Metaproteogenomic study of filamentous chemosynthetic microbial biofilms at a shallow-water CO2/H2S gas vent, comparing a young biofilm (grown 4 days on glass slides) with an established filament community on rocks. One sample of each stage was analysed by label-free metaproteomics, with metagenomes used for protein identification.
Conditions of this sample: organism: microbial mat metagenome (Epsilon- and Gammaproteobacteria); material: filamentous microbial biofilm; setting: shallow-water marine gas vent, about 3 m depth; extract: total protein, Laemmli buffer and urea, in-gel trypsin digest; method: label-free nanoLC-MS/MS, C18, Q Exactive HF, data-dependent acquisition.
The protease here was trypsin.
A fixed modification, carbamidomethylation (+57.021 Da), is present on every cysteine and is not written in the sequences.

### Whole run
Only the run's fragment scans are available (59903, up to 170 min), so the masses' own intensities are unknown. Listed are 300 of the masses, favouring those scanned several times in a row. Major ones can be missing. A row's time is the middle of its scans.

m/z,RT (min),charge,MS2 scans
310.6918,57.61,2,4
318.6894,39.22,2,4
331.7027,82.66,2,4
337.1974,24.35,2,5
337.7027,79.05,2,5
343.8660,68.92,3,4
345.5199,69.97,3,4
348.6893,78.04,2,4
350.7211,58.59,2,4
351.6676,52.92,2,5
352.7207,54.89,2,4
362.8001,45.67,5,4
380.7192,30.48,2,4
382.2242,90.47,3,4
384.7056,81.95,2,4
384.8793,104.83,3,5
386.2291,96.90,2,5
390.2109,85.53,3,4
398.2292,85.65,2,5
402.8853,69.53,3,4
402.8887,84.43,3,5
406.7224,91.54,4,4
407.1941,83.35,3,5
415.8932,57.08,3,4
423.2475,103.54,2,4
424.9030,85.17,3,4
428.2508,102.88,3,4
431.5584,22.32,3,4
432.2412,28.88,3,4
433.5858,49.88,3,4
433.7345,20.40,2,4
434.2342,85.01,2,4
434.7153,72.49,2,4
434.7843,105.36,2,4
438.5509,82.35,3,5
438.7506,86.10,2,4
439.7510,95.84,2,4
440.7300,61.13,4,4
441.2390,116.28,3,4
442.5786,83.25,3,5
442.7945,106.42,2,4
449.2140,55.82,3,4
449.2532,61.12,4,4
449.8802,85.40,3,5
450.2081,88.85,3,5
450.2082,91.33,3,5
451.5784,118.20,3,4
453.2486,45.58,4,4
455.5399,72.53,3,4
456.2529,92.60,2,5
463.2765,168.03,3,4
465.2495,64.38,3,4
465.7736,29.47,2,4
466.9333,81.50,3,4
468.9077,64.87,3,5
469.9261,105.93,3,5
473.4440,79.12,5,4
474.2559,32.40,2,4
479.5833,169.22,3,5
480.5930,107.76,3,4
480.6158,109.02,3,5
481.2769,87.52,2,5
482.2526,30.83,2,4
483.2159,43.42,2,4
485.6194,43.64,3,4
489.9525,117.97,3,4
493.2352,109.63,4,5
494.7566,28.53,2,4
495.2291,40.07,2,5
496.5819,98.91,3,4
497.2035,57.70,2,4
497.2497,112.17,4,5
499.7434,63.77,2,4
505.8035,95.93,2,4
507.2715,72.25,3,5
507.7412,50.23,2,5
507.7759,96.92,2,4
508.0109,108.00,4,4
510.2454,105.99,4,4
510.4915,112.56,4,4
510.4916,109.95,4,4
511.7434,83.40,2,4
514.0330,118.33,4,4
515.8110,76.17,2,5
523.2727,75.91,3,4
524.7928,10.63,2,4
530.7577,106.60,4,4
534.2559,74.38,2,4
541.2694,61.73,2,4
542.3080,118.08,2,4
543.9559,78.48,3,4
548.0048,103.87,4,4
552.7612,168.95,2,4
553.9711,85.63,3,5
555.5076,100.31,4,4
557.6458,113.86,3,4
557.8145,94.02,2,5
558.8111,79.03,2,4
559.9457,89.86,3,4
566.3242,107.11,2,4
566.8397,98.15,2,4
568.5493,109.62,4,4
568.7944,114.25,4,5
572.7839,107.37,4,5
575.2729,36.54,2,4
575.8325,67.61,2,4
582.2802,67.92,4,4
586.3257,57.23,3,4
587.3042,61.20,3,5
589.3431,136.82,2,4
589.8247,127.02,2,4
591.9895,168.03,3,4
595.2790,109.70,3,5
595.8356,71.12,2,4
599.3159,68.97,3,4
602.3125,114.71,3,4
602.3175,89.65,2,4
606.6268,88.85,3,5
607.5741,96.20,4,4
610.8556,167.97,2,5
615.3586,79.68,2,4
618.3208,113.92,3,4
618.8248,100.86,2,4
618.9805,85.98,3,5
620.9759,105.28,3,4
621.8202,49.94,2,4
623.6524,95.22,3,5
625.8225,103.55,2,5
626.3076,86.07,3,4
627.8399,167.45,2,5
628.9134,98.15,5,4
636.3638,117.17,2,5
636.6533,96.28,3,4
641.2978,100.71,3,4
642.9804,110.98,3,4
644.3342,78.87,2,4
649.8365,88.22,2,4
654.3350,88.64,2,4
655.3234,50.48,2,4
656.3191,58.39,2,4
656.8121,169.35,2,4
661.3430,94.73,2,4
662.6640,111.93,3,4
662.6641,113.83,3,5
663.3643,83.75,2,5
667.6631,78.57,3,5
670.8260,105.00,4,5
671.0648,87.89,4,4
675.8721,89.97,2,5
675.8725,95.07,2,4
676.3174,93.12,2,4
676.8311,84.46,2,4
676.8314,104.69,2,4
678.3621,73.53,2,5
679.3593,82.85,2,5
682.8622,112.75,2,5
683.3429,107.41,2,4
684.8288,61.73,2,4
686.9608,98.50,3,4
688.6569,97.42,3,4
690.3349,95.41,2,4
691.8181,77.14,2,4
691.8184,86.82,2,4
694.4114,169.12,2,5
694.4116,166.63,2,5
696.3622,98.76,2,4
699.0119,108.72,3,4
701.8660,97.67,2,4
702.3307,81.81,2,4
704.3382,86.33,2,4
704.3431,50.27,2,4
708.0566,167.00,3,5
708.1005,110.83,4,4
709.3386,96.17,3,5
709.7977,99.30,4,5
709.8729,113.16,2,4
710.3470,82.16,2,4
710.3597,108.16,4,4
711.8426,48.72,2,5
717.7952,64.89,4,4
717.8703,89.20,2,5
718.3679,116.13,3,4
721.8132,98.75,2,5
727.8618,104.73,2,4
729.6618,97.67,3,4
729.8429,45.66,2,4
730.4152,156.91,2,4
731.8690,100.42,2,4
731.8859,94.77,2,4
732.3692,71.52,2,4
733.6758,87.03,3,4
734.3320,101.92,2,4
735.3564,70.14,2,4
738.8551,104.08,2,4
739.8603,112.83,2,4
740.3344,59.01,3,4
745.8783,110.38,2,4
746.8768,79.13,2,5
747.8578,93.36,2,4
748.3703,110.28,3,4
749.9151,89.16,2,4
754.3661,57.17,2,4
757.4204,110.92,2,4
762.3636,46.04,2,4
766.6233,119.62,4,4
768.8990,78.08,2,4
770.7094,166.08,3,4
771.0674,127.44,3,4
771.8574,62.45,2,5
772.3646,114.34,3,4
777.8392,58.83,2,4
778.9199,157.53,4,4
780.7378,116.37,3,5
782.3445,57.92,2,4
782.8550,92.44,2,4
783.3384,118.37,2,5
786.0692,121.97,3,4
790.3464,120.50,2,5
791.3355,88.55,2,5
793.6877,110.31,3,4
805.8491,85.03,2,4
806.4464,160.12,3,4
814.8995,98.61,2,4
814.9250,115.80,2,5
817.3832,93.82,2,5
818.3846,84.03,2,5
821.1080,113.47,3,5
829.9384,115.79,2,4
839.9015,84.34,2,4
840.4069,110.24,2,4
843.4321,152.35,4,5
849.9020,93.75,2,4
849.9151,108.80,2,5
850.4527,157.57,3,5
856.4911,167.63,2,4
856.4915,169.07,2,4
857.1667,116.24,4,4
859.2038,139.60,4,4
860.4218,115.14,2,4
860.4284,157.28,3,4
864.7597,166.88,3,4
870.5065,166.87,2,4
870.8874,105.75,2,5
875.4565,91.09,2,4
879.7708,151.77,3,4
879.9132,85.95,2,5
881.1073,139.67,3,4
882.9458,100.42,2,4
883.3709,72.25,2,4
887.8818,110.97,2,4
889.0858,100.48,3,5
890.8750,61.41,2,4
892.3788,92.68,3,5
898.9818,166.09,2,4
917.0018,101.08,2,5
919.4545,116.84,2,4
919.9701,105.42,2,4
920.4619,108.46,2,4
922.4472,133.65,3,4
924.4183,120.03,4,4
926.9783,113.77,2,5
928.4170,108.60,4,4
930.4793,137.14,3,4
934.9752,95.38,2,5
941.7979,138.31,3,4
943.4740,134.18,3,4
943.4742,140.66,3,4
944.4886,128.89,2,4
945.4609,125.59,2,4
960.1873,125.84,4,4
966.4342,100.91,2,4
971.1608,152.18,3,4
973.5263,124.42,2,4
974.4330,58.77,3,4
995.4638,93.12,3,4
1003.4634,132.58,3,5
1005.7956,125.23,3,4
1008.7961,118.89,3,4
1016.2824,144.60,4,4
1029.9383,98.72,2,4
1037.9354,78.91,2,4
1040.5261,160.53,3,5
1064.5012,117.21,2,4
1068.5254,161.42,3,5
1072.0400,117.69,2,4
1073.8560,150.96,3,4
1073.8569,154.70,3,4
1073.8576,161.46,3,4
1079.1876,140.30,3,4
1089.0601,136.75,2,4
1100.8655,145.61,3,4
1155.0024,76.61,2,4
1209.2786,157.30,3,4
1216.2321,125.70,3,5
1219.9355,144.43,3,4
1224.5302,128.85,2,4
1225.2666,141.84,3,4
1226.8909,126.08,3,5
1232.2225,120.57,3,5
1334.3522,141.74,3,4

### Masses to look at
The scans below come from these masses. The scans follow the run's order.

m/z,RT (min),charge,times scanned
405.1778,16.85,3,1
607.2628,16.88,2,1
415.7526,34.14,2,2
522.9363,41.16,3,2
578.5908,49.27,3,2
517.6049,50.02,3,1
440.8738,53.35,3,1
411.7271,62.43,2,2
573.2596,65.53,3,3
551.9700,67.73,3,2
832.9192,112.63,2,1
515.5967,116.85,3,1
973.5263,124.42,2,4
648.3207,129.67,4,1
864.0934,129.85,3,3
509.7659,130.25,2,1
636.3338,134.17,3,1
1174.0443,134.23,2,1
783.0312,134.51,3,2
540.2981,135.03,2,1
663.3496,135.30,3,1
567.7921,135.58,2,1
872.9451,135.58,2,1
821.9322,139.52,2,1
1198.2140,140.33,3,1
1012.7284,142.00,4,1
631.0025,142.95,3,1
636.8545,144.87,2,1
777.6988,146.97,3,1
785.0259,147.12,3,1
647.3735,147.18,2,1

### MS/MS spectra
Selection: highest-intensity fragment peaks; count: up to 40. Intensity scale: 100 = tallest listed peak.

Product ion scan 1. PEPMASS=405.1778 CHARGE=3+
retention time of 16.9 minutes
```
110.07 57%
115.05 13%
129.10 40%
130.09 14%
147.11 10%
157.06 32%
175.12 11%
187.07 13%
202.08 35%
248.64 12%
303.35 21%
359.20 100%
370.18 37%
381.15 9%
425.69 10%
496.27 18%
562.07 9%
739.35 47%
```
Candidates, best first:
- SNSGEGGEHPSR (prob. 0.90)
Peak assignments:
ion	m/z
immonium H	110.07
GG internal	115.05
y1	175.12
GE internal	187.07
b2	202.08
y4++	248.64
y3	359.20
y7++	370.18
GGEH internal	381.15
y8-H2O++	425.69
y4	496.27
y7	739.35

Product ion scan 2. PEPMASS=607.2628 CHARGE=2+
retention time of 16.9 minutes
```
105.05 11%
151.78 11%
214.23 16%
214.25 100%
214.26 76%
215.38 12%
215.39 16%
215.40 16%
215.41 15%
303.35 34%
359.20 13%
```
Candidates, best first:
- SNSGEGGEHPSR (prob. 0.60)
- something else (prob. 0.40)
Peak assignments:
ion	m/z
y3	359.20

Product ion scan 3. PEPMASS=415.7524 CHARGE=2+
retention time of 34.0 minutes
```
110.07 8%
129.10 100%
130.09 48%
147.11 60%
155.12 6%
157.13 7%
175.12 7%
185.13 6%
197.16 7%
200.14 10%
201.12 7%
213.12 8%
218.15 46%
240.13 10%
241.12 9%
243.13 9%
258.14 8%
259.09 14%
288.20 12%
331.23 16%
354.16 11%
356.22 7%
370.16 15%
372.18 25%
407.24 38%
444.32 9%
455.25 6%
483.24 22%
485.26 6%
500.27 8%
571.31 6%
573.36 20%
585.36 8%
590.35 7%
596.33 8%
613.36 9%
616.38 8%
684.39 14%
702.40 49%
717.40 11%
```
Candidates, best first:
- KEELLAK (prob. 0.90)
Peak assignments:
ion	m/z
y1-H2O	129.10
y1-NH3	130.09
y1	147.11
LA-CO internal	157.13
LA internal	185.13
y2-H2O	200.14
y2-NH3	201.12
y2	218.15
b2-H2O	240.13
b2-NH3	241.12
EL internal	243.13
b2	258.14
EE internal	259.09
y3	331.23
EEL-H2O internal	354.16
ELL internal	356.22
b3-NH3	370.16
EEL internal	372.18
prec-NH3++	407.24
y4	444.32
b4-NH3	483.24
EELL internal	485.26
b4	500.27
y5	573.36
a5	585.36
b5-NH3	596.33
b5	613.36
b6	684.39
y6	702.40

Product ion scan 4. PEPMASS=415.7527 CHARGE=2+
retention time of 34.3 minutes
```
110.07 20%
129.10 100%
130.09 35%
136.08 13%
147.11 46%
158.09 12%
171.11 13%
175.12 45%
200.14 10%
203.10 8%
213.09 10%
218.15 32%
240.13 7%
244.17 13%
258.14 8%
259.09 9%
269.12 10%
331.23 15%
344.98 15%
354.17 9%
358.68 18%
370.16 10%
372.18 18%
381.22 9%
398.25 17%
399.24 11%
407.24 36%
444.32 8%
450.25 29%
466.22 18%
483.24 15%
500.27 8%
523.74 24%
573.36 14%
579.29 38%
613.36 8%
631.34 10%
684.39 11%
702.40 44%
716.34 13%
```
The same precursor as scan 3 and at about the same time. Recurring here: that scan's b5, b6, y1, y2, y3, y4, y5 and y6.
Candidates, best first:
- KEELLAK (prob. 0.90)
Peak assignments:
ion	m/z
y1-H2O	129.10
y1-NH3	130.09
y1	147.11
y2-H2O	200.14
y2	218.15
b2-H2O	240.13
b2	258.14
y3	331.23
EEL-H2O internal	354.17
b3-NH3	370.16
EEL internal	372.18
prec-NH3++	407.24
y4	444.32
b4-NH3	483.24
b4	500.27
y5	573.36
b5	613.36
b6	684.39
y6	702.40

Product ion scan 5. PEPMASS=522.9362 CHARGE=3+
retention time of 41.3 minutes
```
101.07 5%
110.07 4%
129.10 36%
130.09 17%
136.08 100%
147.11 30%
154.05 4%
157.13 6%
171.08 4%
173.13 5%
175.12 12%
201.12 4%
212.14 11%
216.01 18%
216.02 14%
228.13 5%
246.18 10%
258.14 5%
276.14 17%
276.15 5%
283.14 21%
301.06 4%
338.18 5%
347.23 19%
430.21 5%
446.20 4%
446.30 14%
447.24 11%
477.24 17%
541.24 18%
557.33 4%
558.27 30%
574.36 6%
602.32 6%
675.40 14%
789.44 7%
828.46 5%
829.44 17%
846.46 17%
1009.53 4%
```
Candidates, best first:
- KM[Oxidation]PGQYGNTQVTVK (prob. 0.99)
Peak assignments:
ion	m/z
immonium Q	101.07
y1-H2O	129.10
y1-NH3	130.09
immonium Y	136.08
y1	147.11
VT-CO internal	173.13
VT internal	201.12
b2-CH4SO	212.14
QV internal	228.13
y2	246.18
b2	276.14
PGQ internal	283.14
y3	347.23
b4	430.21
PGQY internal	446.20
y4	446.30
b5-NH3	541.24
y5-NH3	557.33
b5	558.27
y5	574.36
y6	675.40
y7	789.44
y8-H2O	828.46
y8-NH3	829.44
y8	846.46
y9	1009.53

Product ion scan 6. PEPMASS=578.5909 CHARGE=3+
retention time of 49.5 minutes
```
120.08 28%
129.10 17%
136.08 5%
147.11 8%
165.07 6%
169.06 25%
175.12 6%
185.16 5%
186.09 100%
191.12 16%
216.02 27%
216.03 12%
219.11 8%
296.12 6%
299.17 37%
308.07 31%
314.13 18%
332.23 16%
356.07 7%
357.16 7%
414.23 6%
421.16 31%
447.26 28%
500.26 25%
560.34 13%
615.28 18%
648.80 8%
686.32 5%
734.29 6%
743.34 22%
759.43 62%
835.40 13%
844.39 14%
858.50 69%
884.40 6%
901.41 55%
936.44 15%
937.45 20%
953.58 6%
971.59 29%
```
Candidates, best first:
- M[Oxidation]CLPDTVGTGADSHTR (prob. 0.99)
Peak assignments:
ion	m/z
y1	175.12
PDT-H2O internal	296.12
b2	308.07
PDT internal	314.13
b3-CH4SO	357.16
b3	421.16
y4	500.26
y5	615.28
y6	686.32
b6	734.29
y7	743.34
y8	844.39
y9	901.41

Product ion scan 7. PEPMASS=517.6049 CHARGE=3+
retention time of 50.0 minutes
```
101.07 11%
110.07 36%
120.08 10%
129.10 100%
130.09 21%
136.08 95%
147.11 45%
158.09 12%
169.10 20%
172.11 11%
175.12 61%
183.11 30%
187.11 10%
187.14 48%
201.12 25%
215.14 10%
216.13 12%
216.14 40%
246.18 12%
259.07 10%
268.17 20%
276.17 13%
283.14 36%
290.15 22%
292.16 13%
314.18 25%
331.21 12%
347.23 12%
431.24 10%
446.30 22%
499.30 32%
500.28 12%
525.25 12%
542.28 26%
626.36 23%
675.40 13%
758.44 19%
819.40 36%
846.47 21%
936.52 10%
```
Relative to scan 5, this peptide measures about 15.99 Da lighter. Recurring here: scan 5's y1, y2, y3, y4, y6 and y8. Shifted by that mass: that scan's b5 to 542.28.
Candidates, best first:
- KMPGQYGNTQVTVK (prob. 0.99)
Peak assignments:
ion	m/z
immonium Q	101.07
y1-H2O	129.10
y1-NH3	130.09
immonium Y	136.08
y1	147.11
y4-NH3++	215.14
y2	246.18
PGQ internal	283.14
y3	347.23
y4	446.30
b5-NH3	525.25
b5	542.28
y6	675.40
y8	846.47

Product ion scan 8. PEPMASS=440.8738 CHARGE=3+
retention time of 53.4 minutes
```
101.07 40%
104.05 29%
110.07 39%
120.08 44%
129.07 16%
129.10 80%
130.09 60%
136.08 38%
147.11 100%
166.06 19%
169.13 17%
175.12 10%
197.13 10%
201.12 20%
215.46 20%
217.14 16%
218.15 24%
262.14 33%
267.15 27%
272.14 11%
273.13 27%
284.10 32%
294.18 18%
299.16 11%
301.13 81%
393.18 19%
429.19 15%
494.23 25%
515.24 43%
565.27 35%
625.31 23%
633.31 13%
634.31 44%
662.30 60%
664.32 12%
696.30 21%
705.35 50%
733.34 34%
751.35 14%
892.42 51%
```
Candidates, best first:
- GAYHPVMATMDK (prob. 0.99)
Peak assignments:
ion	m/z
a2	101.07
immonium M	104.05
immonium H	110.07
b2	129.07
y1-H2O	129.10
y1-NH3	130.09
immonium Y	136.08
y1	147.11
PV-CO internal	169.13
PV internal	197.13
y2	262.14
YH-CO internal	273.13
YH internal	301.13
y3	393.18
b4	429.19
y4	494.23
y5	565.27
b6	625.31
y6	696.30
y8	892.42

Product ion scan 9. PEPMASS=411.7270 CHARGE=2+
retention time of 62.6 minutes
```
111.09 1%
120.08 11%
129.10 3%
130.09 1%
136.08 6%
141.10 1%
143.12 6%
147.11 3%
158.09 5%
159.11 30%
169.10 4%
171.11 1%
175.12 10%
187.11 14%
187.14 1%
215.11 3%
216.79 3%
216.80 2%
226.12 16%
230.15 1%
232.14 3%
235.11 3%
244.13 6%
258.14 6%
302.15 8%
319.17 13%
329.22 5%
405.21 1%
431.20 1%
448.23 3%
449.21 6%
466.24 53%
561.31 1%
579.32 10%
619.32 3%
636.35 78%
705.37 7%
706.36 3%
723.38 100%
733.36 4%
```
Candidates, best first:
- VSGLFSGR (prob. 0.99)
Peak assignments:
ion	m/z
immonium F	120.08
GL-CO internal	143.12
y1-NH3	158.09
a2	159.11
b2-H2O	169.10
GL internal	171.11
y1	175.12
b2	187.11
y2-NH3	215.11
b3-H2O	226.12
y2	232.14
FS internal	235.11
b3	244.13
SGL internal	258.14
y3-NH3	302.15
y3	319.17
SGLF internal	405.21
y4-H2O	448.23
y4-NH3	449.21
y4	466.24
y5-H2O	561.31
y5	579.32
y6-NH3	619.32
y6	636.35
y7-H2O	705.37
y7	723.38

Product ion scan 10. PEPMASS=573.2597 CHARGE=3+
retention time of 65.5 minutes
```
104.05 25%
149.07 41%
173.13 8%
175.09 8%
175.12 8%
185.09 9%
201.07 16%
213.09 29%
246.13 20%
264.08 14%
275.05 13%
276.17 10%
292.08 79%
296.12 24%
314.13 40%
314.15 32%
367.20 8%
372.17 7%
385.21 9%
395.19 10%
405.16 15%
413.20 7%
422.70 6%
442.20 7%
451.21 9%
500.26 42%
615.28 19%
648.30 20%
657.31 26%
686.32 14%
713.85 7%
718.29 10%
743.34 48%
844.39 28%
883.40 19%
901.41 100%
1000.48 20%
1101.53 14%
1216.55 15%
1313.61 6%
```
Against scan 6, this peptide measures about 15.99 Da lighter. The peaks in common include that scan's y1, y4, y5, y6, y7, y8 and y9. Shifted by that mass: that scan's b2 to 292.08, b3 to 405.16, b6 to 718.29.
Candidates, best first:
- MCLPDTVGTGADSHTR (prob. 0.99)
Peak assignments:
ion	m/z
immonium M	104.05
y1	175.12
PD-CO internal	185.09
PD internal	213.09
a2	264.08
y2	276.17
b2	292.08
PDT-H2O internal	296.12
PDT internal	314.13
y7++	372.17
b3	405.16
PDTV internal	413.20
y8++	422.70
y9-H2O++	442.20
y9++	451.21
y4	500.26
y5	615.28
y13-H2O++	648.30
y13++	657.31
y6	686.32
y14++	713.85
b6	718.29
y7	743.34
y8	844.39
y9-H2O	883.40
y9	901.41
y10	1000.48
y11	1101.53
y12	1216.55
y13	1313.61

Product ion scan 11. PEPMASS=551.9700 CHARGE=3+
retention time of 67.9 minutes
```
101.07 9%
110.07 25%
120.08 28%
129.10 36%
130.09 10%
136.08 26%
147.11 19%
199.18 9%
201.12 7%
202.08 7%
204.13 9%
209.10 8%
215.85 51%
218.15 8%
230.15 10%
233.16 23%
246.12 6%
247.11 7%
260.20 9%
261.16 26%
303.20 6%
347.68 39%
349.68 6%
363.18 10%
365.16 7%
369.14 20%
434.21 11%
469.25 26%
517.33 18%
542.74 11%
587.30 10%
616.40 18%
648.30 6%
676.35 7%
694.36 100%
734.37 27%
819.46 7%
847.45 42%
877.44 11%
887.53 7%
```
Candidates, best first:
- LFTKEDIIPQHANK (prob. 0.90)
Peak assignments:
ion	m/z
immonium Q	101.07
immonium H	110.07
immonium F	120.08
y1-H2O	129.10
y1-NH3	130.09
y1	147.11
HA internal	209.10
TK internal	230.15
a2	233.16
b2	261.16
y6++	347.68
PQH internal	363.18
PQHA internal	434.21
y4	469.25
y6	694.36
b6	734.37
a7	819.46
b7	847.45

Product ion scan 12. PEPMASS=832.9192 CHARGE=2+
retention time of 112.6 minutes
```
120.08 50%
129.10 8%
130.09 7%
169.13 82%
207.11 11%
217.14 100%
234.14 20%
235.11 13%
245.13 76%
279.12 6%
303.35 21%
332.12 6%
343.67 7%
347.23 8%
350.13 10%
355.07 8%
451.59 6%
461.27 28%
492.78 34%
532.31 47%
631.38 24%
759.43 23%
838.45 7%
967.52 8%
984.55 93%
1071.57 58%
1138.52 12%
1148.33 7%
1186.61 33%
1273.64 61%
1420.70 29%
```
Candidates, best first:
- LMFSDSPQQVANLSK (prob. 0.99)
Peak assignments:
ion	m/z
immonium F	120.08
y1-H2O	129.10
y1-NH3	130.09
FS-CO internal	207.11
a2	217.14
y2	234.14
FS internal	235.11
b2	245.13
MF internal	279.12
FSD-H2O internal	332.12
y3	347.23
FSD internal	350.13
y4	461.27
y9++	492.78
y5	532.31
y6	631.38
y7	759.43
y9-NH3	967.52
y9	984.55
y10	1071.57
y11	1186.61
y12	1273.64
y13	1420.70

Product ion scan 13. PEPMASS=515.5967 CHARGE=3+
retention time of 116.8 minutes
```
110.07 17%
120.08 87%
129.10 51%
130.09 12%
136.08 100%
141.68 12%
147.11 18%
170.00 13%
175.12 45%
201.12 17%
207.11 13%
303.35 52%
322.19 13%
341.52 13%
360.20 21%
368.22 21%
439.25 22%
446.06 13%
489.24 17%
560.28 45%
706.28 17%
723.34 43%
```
Candidates, best first: unidentified

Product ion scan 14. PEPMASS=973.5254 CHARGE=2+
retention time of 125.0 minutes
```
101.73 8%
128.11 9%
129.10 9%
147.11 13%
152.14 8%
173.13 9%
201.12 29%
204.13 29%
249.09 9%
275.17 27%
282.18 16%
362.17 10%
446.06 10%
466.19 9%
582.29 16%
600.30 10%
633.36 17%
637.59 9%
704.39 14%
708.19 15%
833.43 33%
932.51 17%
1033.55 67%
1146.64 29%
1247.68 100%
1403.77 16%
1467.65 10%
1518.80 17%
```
Candidates, best first: unidentified

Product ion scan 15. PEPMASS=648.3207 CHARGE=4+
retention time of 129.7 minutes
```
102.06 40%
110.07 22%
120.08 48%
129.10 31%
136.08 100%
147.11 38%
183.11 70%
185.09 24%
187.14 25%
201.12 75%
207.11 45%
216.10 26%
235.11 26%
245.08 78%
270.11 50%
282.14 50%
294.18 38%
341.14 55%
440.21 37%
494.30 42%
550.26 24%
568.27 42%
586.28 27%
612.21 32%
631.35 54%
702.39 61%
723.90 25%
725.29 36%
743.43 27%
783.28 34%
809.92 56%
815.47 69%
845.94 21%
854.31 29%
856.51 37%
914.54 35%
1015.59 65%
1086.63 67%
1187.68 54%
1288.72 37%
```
Candidates, best first:
- EVAANTADEAGDGTTTATVLAHSIFK (prob. 0.99)
Peak assignments:
ion	m/z
a1	102.06
immonium H	110.07
immonium F	120.08
y1-H2O	129.10
y1	147.11
a2	201.12
NT internal	216.10
DE internal	245.08
b3-H2O	282.14
y2	294.18
y4	494.30
b6-H2O	568.27
b6	586.28
y5	631.35
y6	702.39
y14++	723.90
y16++	809.92
y7	815.47
y8	914.54
y9	1015.59
y10	1086.63
y11	1187.68
y12	1288.72

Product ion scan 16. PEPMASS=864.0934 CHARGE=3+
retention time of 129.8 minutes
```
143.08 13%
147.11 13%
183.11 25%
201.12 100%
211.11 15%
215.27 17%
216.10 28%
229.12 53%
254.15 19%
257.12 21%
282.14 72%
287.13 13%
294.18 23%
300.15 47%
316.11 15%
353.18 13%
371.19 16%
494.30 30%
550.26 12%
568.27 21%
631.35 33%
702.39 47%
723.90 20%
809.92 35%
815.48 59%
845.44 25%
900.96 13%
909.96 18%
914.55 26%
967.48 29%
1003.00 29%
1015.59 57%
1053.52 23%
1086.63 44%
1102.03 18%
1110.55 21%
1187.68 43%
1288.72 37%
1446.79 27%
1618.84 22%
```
Same neutral mass as scan 15, in a different charge state and at about the same time. Recurring here: scan 15's y7, y8, y9, y10, y11, y12, y14++ and y16++.
Candidates, best first:
- EVAANTADEAGDGTTTATVLAHSIFK (prob. 0.99)
Peak assignments:
ion	m/z
AA internal	143.08
y1	147.11
a2	201.12
b2-H2O	211.11
NT internal	216.10
b2	229.12
AAN internal	257.12
b3-H2O	282.14
ANT internal	287.13
y2	294.18
b3	300.15
ADE internal	316.11
b4-H2O	353.18
b4	371.19
y4	494.30
b6-H2O	568.27
y5	631.35
y6	702.39
y14++	723.90
y16++	809.92
y7	815.48
y17++	845.44
y18-H2O++	900.96
y18++	909.96
y8	914.55
y19++	967.48
y20++	1003.00
y9	1015.59
y21++	1053.52
y10	1086.63
y22-NH3++	1102.03
y22++	1110.55
y11	1187.68
y12	1288.72
y14	1446.79
y16	1618.84

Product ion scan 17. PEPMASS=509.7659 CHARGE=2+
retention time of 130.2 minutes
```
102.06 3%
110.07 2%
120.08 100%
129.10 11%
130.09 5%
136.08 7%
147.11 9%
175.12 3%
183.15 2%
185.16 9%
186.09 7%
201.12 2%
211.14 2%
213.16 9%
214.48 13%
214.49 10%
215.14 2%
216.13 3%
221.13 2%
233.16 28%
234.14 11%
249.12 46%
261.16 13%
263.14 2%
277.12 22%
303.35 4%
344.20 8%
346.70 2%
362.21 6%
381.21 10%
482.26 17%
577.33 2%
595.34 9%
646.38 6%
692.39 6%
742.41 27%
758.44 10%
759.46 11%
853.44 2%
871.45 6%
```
Candidates, best first:
- FEFLTFSK (prob. 0.99)
Peak assignments:
ion	m/z
immonium E	102.06
immonium F	120.08
y1-H2O	129.10
y1-NH3	130.09
y1	147.11
LT internal	215.14
y2-H2O	216.13
FL-CO internal	233.16
y2	234.14
a2	249.12
FL internal	261.16
b2	277.12
FLT-H2O internal	344.20
FLT internal	362.21
y3	381.21
y4	482.26
y5-H2O	577.33
y5	595.34
y6	742.41
y7-H2O	853.44
y7	871.45

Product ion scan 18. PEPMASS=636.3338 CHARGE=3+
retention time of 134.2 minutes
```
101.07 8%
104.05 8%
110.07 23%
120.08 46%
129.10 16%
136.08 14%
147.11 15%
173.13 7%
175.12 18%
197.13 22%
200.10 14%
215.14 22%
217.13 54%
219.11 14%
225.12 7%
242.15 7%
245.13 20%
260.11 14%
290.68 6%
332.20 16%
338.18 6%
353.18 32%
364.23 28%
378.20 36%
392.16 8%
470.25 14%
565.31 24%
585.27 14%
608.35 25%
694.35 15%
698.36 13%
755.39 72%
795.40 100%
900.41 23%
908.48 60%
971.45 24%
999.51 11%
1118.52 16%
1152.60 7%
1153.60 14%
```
Candidates, best first:
- LLHPFM[Oxidation]PFITENLYR (prob. 0.99)
Peak assignments:
ion	m/z
immonium M	104.05
immonium H	110.07
immonium F	120.08
immonium Y	136.08
y1	175.12
IT-H2O internal	197.13
IT internal	215.14
PF-CO internal	217.13
PF internal	245.13
y2	338.18
b3	364.23
b6++	378.20
PFM[Oxidation] internal	392.16
y4	565.31
b5	608.35
y5	694.35
b6	755.39
y6	795.40
y7	908.48
b8	999.51
y9	1152.60

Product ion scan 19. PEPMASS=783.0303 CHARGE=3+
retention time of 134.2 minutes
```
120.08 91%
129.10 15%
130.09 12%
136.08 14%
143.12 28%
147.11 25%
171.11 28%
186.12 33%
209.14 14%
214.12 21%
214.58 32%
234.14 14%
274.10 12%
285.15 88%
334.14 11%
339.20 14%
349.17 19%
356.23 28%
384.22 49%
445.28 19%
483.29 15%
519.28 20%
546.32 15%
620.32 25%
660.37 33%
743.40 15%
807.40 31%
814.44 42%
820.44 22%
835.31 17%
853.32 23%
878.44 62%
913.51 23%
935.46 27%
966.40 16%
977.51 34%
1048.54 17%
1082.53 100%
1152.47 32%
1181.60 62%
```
Candidates, best first:
- SGESEDTFIADFAVAM[Oxidation]NTGQIK (prob. 0.99)
Peak assignments:
ion	m/z
immonium F	120.08
y1-H2O	129.10
y1-NH3	130.09
y1	147.11
b3	274.10
ADF internal	334.14
y4	445.28
y5	546.32
y6	660.37
y7-CH4SO	743.40
y7	807.40
y8-CH4SO	814.44
b8-H2O	835.31
b8	853.32
y8	878.44
y9-CH4SO	913.51
b9	966.40
y9	977.51
y10	1048.54
b11	1152.47

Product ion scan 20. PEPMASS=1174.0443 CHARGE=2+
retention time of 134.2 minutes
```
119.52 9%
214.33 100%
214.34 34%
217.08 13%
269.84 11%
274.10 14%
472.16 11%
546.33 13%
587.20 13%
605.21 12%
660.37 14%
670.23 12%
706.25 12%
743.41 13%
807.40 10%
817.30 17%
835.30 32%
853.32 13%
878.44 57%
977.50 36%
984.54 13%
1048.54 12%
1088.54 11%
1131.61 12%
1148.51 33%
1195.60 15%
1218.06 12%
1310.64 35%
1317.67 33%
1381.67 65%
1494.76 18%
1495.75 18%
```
The same neutral mass as scan 19, at another charge and at about the same time. The peaks in common include scan 19's b3, b8, y5, y6, y7, y8, y9 and y10.
Candidates, best first:
- SGESEDTFIADFAVAM[Oxidation]NTGQIK (prob. 0.99)
Peak assignments:
ion	m/z
ES internal	217.08
b3	274.10
b5-H2O	472.16
y5	546.33
b6-H2O	587.20
b6	605.21
y6	660.37
b7	706.25
y7-CH4SO	743.41
y7	807.40
b8-H2O	835.30
b8	853.32
y8	878.44
y9	977.50
y10	1048.54
y11-CH4SO	1131.61
y11	1195.60
y12	1310.64
y13-CH4SO	1317.67
y13	1381.67
y14	1494.76

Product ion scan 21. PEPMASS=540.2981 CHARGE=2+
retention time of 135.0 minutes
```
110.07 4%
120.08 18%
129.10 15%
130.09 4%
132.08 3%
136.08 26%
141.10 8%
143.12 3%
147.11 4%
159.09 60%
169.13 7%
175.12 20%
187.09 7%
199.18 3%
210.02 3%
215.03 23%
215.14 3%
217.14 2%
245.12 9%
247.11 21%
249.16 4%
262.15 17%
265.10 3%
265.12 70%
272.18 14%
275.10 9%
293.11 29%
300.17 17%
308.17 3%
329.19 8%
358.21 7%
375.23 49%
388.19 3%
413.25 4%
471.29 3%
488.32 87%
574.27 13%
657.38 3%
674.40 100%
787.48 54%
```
Candidates, best first:
- EYLWILSR (prob. 0.99)
Peak assignments:
ion	m/z
immonium Y	136.08
immonium W	159.09
y1	175.12
y2-NH3	245.12
y2	262.15
a2	265.12
LW-CO internal	272.18
b2-H2O	275.10
b2	293.11
LW internal	300.17
y5-NH3++	329.19
y3-NH3	358.21
y3	375.23
b3-H2O	388.19
LWI internal	413.25
y4-NH3	471.29
y4	488.32
b4-H2O	574.27
y5-NH3	657.38
y5	674.40
y6	787.48

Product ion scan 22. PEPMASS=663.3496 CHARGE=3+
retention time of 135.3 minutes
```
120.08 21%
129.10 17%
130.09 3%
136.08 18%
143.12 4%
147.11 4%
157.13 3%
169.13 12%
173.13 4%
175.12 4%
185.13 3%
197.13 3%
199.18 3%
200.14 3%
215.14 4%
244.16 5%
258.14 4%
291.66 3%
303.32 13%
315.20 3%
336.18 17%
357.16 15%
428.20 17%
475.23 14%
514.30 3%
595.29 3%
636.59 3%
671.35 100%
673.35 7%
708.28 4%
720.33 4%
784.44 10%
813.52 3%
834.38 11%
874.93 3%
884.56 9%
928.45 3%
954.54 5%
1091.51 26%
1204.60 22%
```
Candidates, best first:
- KWFEENLSGLIPVCAPK (prob. 0.99)
Peak assignments:
ion	m/z
immonium F	120.08
y1-H2O	129.10
y1-NH3	130.09
y1	147.11
PV-CO internal	169.13
PV internal	197.13
y2	244.16
LSG internal	258.14
y3	315.20
y6++	336.18
PVC internal	357.16
PVCA internal	428.20
y4	475.23
y6	671.35
b5	720.33
y7	784.44
b6	834.38
y9	954.54
b9	1091.51
b10	1204.60

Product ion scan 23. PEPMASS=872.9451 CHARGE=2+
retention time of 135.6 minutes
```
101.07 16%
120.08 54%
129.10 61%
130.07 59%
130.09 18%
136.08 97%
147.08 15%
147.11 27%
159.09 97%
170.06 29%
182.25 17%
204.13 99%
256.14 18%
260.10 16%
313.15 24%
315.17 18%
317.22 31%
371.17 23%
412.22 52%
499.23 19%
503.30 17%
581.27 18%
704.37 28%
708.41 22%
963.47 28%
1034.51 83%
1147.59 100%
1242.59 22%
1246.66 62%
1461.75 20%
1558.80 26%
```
Candidates, best first:
- WPSQVLAMQSNWIGK (prob. 0.99)
Peak assignments:
ion	m/z
immonium Q	101.07
y1-H2O	129.10
y1-NH3	130.09
y1	147.11
immonium W	159.09
y2	204.13
a2	256.14
MQ internal	260.10
PSQ internal	313.15
SQV internal	315.17
y3	317.22
b3	371.17
PSQV internal	412.22
b4	499.23
y4	503.30
b5-NH3	581.27
y6	704.37
y8	963.47
y9	1034.51
y10	1147.59
b11	1242.59
y11	1246.66
y13	1461.75
y14	1558.80

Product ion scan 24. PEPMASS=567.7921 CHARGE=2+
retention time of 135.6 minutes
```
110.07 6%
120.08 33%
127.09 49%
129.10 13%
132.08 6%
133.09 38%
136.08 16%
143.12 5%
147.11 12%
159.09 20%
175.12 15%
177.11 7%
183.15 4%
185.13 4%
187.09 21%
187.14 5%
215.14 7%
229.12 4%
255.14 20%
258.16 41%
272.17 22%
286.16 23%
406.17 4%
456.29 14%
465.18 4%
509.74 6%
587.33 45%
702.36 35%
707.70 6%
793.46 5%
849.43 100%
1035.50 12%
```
Candidates, best first:
- VWFDMAIPR (prob. 0.99)
Peak assignments:
ion	m/z
immonium F	120.08
immonium W	159.09
y1	175.12
AI internal	185.13
y2-NH3	255.14
a2	258.16
y2	272.17
b2	286.16
y4	456.29
FDMA internal	465.18
y8-NH3++	509.74
y5	587.33
y6	702.36
y7	849.43
y8	1035.50

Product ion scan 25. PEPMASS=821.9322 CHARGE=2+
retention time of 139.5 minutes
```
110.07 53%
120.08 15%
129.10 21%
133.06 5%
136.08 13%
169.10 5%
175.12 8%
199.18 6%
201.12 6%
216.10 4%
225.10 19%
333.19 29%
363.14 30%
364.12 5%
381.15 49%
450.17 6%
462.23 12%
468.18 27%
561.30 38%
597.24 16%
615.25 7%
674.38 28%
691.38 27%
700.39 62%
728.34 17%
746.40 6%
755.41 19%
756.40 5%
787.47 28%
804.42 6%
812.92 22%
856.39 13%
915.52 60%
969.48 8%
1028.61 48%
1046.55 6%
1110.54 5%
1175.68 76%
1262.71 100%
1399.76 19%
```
Candidates, best first:
- DQHSFLQLIVEGTR (prob. 0.99)
Peak assignments:
ion	m/z
immonium H	110.07
immonium F	120.08
y1	175.12
a2	216.10
HS internal	225.10
y3	333.19
b3-H2O	363.14
b3-NH3	364.12
b3	381.15
b4-H2O	450.17
y4	462.23
b4	468.18
y5	561.30
b5-H2O	597.24
b5	615.25
y6	674.38
y12-H2O++	691.38
y12++	700.39
b6	728.34
y13-H2O++	755.41
y7	787.47
prec-H2O++	812.92
b7	856.39
y8	915.52
b8	969.48
y9	1028.61
y10	1175.68
y11	1262.71
y12	1399.76

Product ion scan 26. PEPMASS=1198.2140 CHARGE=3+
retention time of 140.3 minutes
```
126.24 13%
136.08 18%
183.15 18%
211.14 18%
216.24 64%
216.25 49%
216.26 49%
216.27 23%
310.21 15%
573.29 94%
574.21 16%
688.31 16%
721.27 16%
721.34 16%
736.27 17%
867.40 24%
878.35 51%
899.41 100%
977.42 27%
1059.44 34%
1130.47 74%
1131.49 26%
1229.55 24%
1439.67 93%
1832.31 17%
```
Candidates, best first:
- ADADAEYAAVIEIN[Deamidated]M[Oxidation]SEITEPIVACPNDPDDVK (prob. 0.50)
- ADADAEYAAVIEINM[Oxidation]SEITEPIVACPNDPDDVK with an M+1 precursor (prob. 0.35)
Deamidation and a 13C precursor both add about 1 Da.
Peak assignments (top candidate):
ion	m/z
immonium Y	136.08
PI-CO internal	183.15
PI internal	211.14
PIV internal	310.21
y5	573.29
y6	688.31
b7	736.27
b9	878.35
y8	899.41
b10	977.42
y9	1059.44
y10	1130.47
y11	1229.55
y13	1439.67

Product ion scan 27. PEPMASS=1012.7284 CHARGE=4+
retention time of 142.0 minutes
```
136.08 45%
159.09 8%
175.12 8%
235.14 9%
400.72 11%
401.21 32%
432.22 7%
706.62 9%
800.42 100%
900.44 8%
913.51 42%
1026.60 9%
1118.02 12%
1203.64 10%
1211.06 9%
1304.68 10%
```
Candidates, best first:
- REDKIEMSLNLSPTWSETN[Deamidated]WYCDYILPTGLAGER with an M+2 precursor (prob. 0.30)
- REDKIEMSLN[Deamidated]LSPTWSETNWYCDYILPTGLAGER with an M+2 precursor (prob. 0.30)
- something else (prob. 0.40)
Peak assignments (top candidate):
ion	m/z
immonium Y	136.08
immonium W	159.09
y1	175.12
y8++	400.72
y8++ iso1	401.21
y4	432.22
y8	800.42
y9	913.51
y10	1026.60
y12	1304.68

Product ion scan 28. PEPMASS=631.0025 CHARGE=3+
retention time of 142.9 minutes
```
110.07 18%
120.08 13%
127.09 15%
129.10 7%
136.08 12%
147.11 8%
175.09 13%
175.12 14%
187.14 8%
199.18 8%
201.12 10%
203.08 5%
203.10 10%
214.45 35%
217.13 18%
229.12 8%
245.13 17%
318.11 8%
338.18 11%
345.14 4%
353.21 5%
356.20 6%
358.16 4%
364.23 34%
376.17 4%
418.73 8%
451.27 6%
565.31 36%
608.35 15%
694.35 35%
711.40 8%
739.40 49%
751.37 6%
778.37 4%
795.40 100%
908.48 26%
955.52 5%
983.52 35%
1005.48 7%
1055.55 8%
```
Compared with scan 18, this peptide measures about 15.99 Da lighter. Shared peaks include scan 18's b3, b5, y1, y2, y4, y5, y6 and y7. Shifted by that mass: that scan's b6 to 739.40, b8 to 983.52.
Candidates, best first:
- LLHPFMPFITENLYR (prob. 0.99)
Peak assignments:
ion	m/z
immonium H	110.07
immonium F	120.08
immonium Y	136.08
y1	175.12
a2	199.18
PF-CO internal	217.13
PF internal	245.13
y2	338.18
TEN internal	345.14
b3	364.23
PFM internal	376.17
b7++	418.73
y3	451.27
y4	565.31
b5	608.35
y5	694.35
a6	711.40
b6	739.40
y6-NH3	778.37
y6	795.40
y7	908.48
a8	955.52
b8	983.52
y8	1055.55

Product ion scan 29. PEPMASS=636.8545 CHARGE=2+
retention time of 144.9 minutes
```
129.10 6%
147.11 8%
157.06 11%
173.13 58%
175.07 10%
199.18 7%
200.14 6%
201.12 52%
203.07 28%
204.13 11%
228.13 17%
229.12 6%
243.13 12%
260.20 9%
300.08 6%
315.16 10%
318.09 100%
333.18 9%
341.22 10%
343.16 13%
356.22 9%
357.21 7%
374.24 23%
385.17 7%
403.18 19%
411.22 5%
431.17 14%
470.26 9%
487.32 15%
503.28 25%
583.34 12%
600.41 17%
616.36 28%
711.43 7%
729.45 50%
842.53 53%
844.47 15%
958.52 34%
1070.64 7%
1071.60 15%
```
Candidates, best first:
- SDDILEILNIK (prob. 0.99)
Peak assignments:
ion	m/z
y1-H2O	129.10
y1	147.11
a2	175.07
LN-CO internal	200.14
DI-CO internal	201.12
b2	203.07
LN internal	228.13
DI internal	229.12
LE internal	243.13
y2	260.20
b3-H2O	300.08
b3	318.09
ILN internal	341.22
ILE internal	356.22
y3-NH3	357.21
y3	374.24
a4	403.18
b4	431.17
EILN internal	470.26
y4	487.32
y5	600.41
y6-H2O	711.43
y6	729.45
y7	842.53
y9	1070.64

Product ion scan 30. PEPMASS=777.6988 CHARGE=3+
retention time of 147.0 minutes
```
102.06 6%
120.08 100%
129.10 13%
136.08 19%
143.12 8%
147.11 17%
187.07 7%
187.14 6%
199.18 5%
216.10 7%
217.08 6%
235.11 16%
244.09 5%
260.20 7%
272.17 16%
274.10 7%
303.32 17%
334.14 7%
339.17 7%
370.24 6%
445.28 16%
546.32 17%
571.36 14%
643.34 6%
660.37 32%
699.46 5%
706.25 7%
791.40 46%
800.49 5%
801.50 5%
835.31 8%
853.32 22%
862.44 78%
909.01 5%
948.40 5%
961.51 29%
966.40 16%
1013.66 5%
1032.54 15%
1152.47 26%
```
Relative to scan 19, the neutral mass is about 15.99 Da lighter. Recurring here: that scan's b3, b8, b9, b11, y1, y4, y5 and y6. Shifted by that mass: that scan's y7 to 791.40, y8 to 862.44, y9 to 961.51, y10 to 1032.54.
Candidates, best first:
- SGESEDTFIADFAVAMNTGQIK (prob. 0.99)
Peak assignments:
ion	m/z
immonium E	102.06
immonium F	120.08
y1-H2O	129.10
y1	147.11
GE internal	187.07
NT internal	216.10
ES internal	217.08
y2	260.20
b3	274.10
ADF internal	334.14
y3-H2O	370.24
y4	445.28
y5	546.32
y6-NH3	643.34
y6	660.37
b7	706.25
y7	791.40
b8-H2O	835.31
b8	853.32
y8	862.44
b9-H2O	948.40
y9	961.51
b9	966.40
y10	1032.54
b11	1152.47

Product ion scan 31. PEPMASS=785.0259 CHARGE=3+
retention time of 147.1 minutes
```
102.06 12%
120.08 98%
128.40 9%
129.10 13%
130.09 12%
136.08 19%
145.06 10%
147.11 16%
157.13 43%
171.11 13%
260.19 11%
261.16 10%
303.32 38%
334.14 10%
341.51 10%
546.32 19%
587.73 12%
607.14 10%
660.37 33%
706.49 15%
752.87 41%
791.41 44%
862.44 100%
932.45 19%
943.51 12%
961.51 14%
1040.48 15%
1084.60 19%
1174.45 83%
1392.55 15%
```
Relative to scan 30, the neutral mass is about 21.98 Da heavier. Recurring here: scan 30's y1, y2, y5, y6, y7, y8 and y9. Moved by the same mass: that scan's b11 to 1174.45.
Candidates, best first:
- SGESEDTFIADFAVAMNTGQIK plus a sodium ion in place of a proton (+21.982 Da), site not determined (prob. 0.90)
Peak assignments:
ion	m/z
immonium E	102.06
immonium F	120.08
y1-H2O	129.10
y1-NH3	130.09
b2	145.06
y1	147.11
AV internal	171.11
y2	260.19
FI internal	261.16
ADF internal	334.14
y5	546.32
y6	660.37
y7	791.41
y8	862.44
y17++	932.45
y9-H2O	943.51
y9	961.51
y19++	1040.48
b11	1174.45
b13	1392.55

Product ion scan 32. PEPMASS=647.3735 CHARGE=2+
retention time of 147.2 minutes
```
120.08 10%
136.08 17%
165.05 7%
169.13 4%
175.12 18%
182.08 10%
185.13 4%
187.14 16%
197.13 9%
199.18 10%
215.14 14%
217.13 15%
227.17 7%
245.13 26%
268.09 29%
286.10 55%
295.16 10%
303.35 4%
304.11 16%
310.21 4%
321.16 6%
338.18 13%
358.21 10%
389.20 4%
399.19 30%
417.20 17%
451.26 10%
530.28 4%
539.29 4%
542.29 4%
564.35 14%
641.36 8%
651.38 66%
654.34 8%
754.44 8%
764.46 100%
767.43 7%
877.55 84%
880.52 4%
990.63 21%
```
Candidates, best first:
- DSTLLLSIIYR (prob. 0.99)
Peak assignments:
ion	m/z
immonium Y	136.08
y1	175.12
TL-CO internal	187.14
TL-H2O internal	197.13
LL-CO internal	199.18
TL internal	215.14
LL internal	227.17
b3-H2O	286.10
b3	304.11
y2-NH3	321.16
y2	338.18
a4	389.20
b4-H2O	399.19
b4	417.20
y3	451.26
b5	530.28
y4	564.35
y5	651.38
y6	764.46
y7	877.55
y8	990.63

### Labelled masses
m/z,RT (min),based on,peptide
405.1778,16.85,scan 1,SNSGEGGEHPSR
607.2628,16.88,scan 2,SNSGEGGEHPSR (uncertain)
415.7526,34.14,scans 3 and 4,KEELLAK
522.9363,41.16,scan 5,KM[Oxidation]PGQYGNTQVTVK
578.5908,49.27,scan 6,M[Oxidation]CLPDTVGTGADSHTR
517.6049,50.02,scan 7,KMPGQYGNTQVTVK
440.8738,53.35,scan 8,GAYHPVMATMDK
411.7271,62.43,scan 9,VSGLFSGR
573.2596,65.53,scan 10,MCLPDTVGTGADSHTR
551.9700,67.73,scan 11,LFTKEDIIPQHANK
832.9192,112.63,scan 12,LMFSDSPQQVANLSK
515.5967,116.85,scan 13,no label
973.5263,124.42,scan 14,no label
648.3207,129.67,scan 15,EVAANTADEAGDGTTTATVLAHSIFK
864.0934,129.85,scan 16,EVAANTADEAGDGTTTATVLAHSIFK
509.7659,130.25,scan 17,FEFLTFSK
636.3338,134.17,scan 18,LLHPFM[Oxidation]PFITENLYR
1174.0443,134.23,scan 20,SGESEDTFIADFAVAM[Oxidation]NTGQIK
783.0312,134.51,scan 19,SGESEDTFIADFAVAM[Oxidation]NTGQIK
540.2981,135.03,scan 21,EYLWILSR
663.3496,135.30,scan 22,KWFEENLSGLIPVCAPK
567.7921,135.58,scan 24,VWFDMAIPR
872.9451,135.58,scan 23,WPSQVLAMQSNWIGK
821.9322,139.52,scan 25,DQHSFLQLIVEGTR
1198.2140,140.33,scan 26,ADADAEYAAVIEIN[Deamidated]M[Oxidation]SEITEPIVACPNDPDDVK (uncertain)
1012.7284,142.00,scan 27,REDKIEMSLNLSPTWSETN[Deamidated]WYCDYILPTGLAGER with an M+2 precursor (only a guess)
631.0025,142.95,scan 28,LLHPFMPFITENLYR
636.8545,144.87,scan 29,SDDILEILNIK
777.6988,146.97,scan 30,SGESEDTFIADFAVAMNTGQIK
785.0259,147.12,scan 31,SGESEDTFIADFAVAMNTGQIK with a sodium ion in place of a proton (+21.982 Da); the site is not settled
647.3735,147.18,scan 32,DSTLLLSIIYR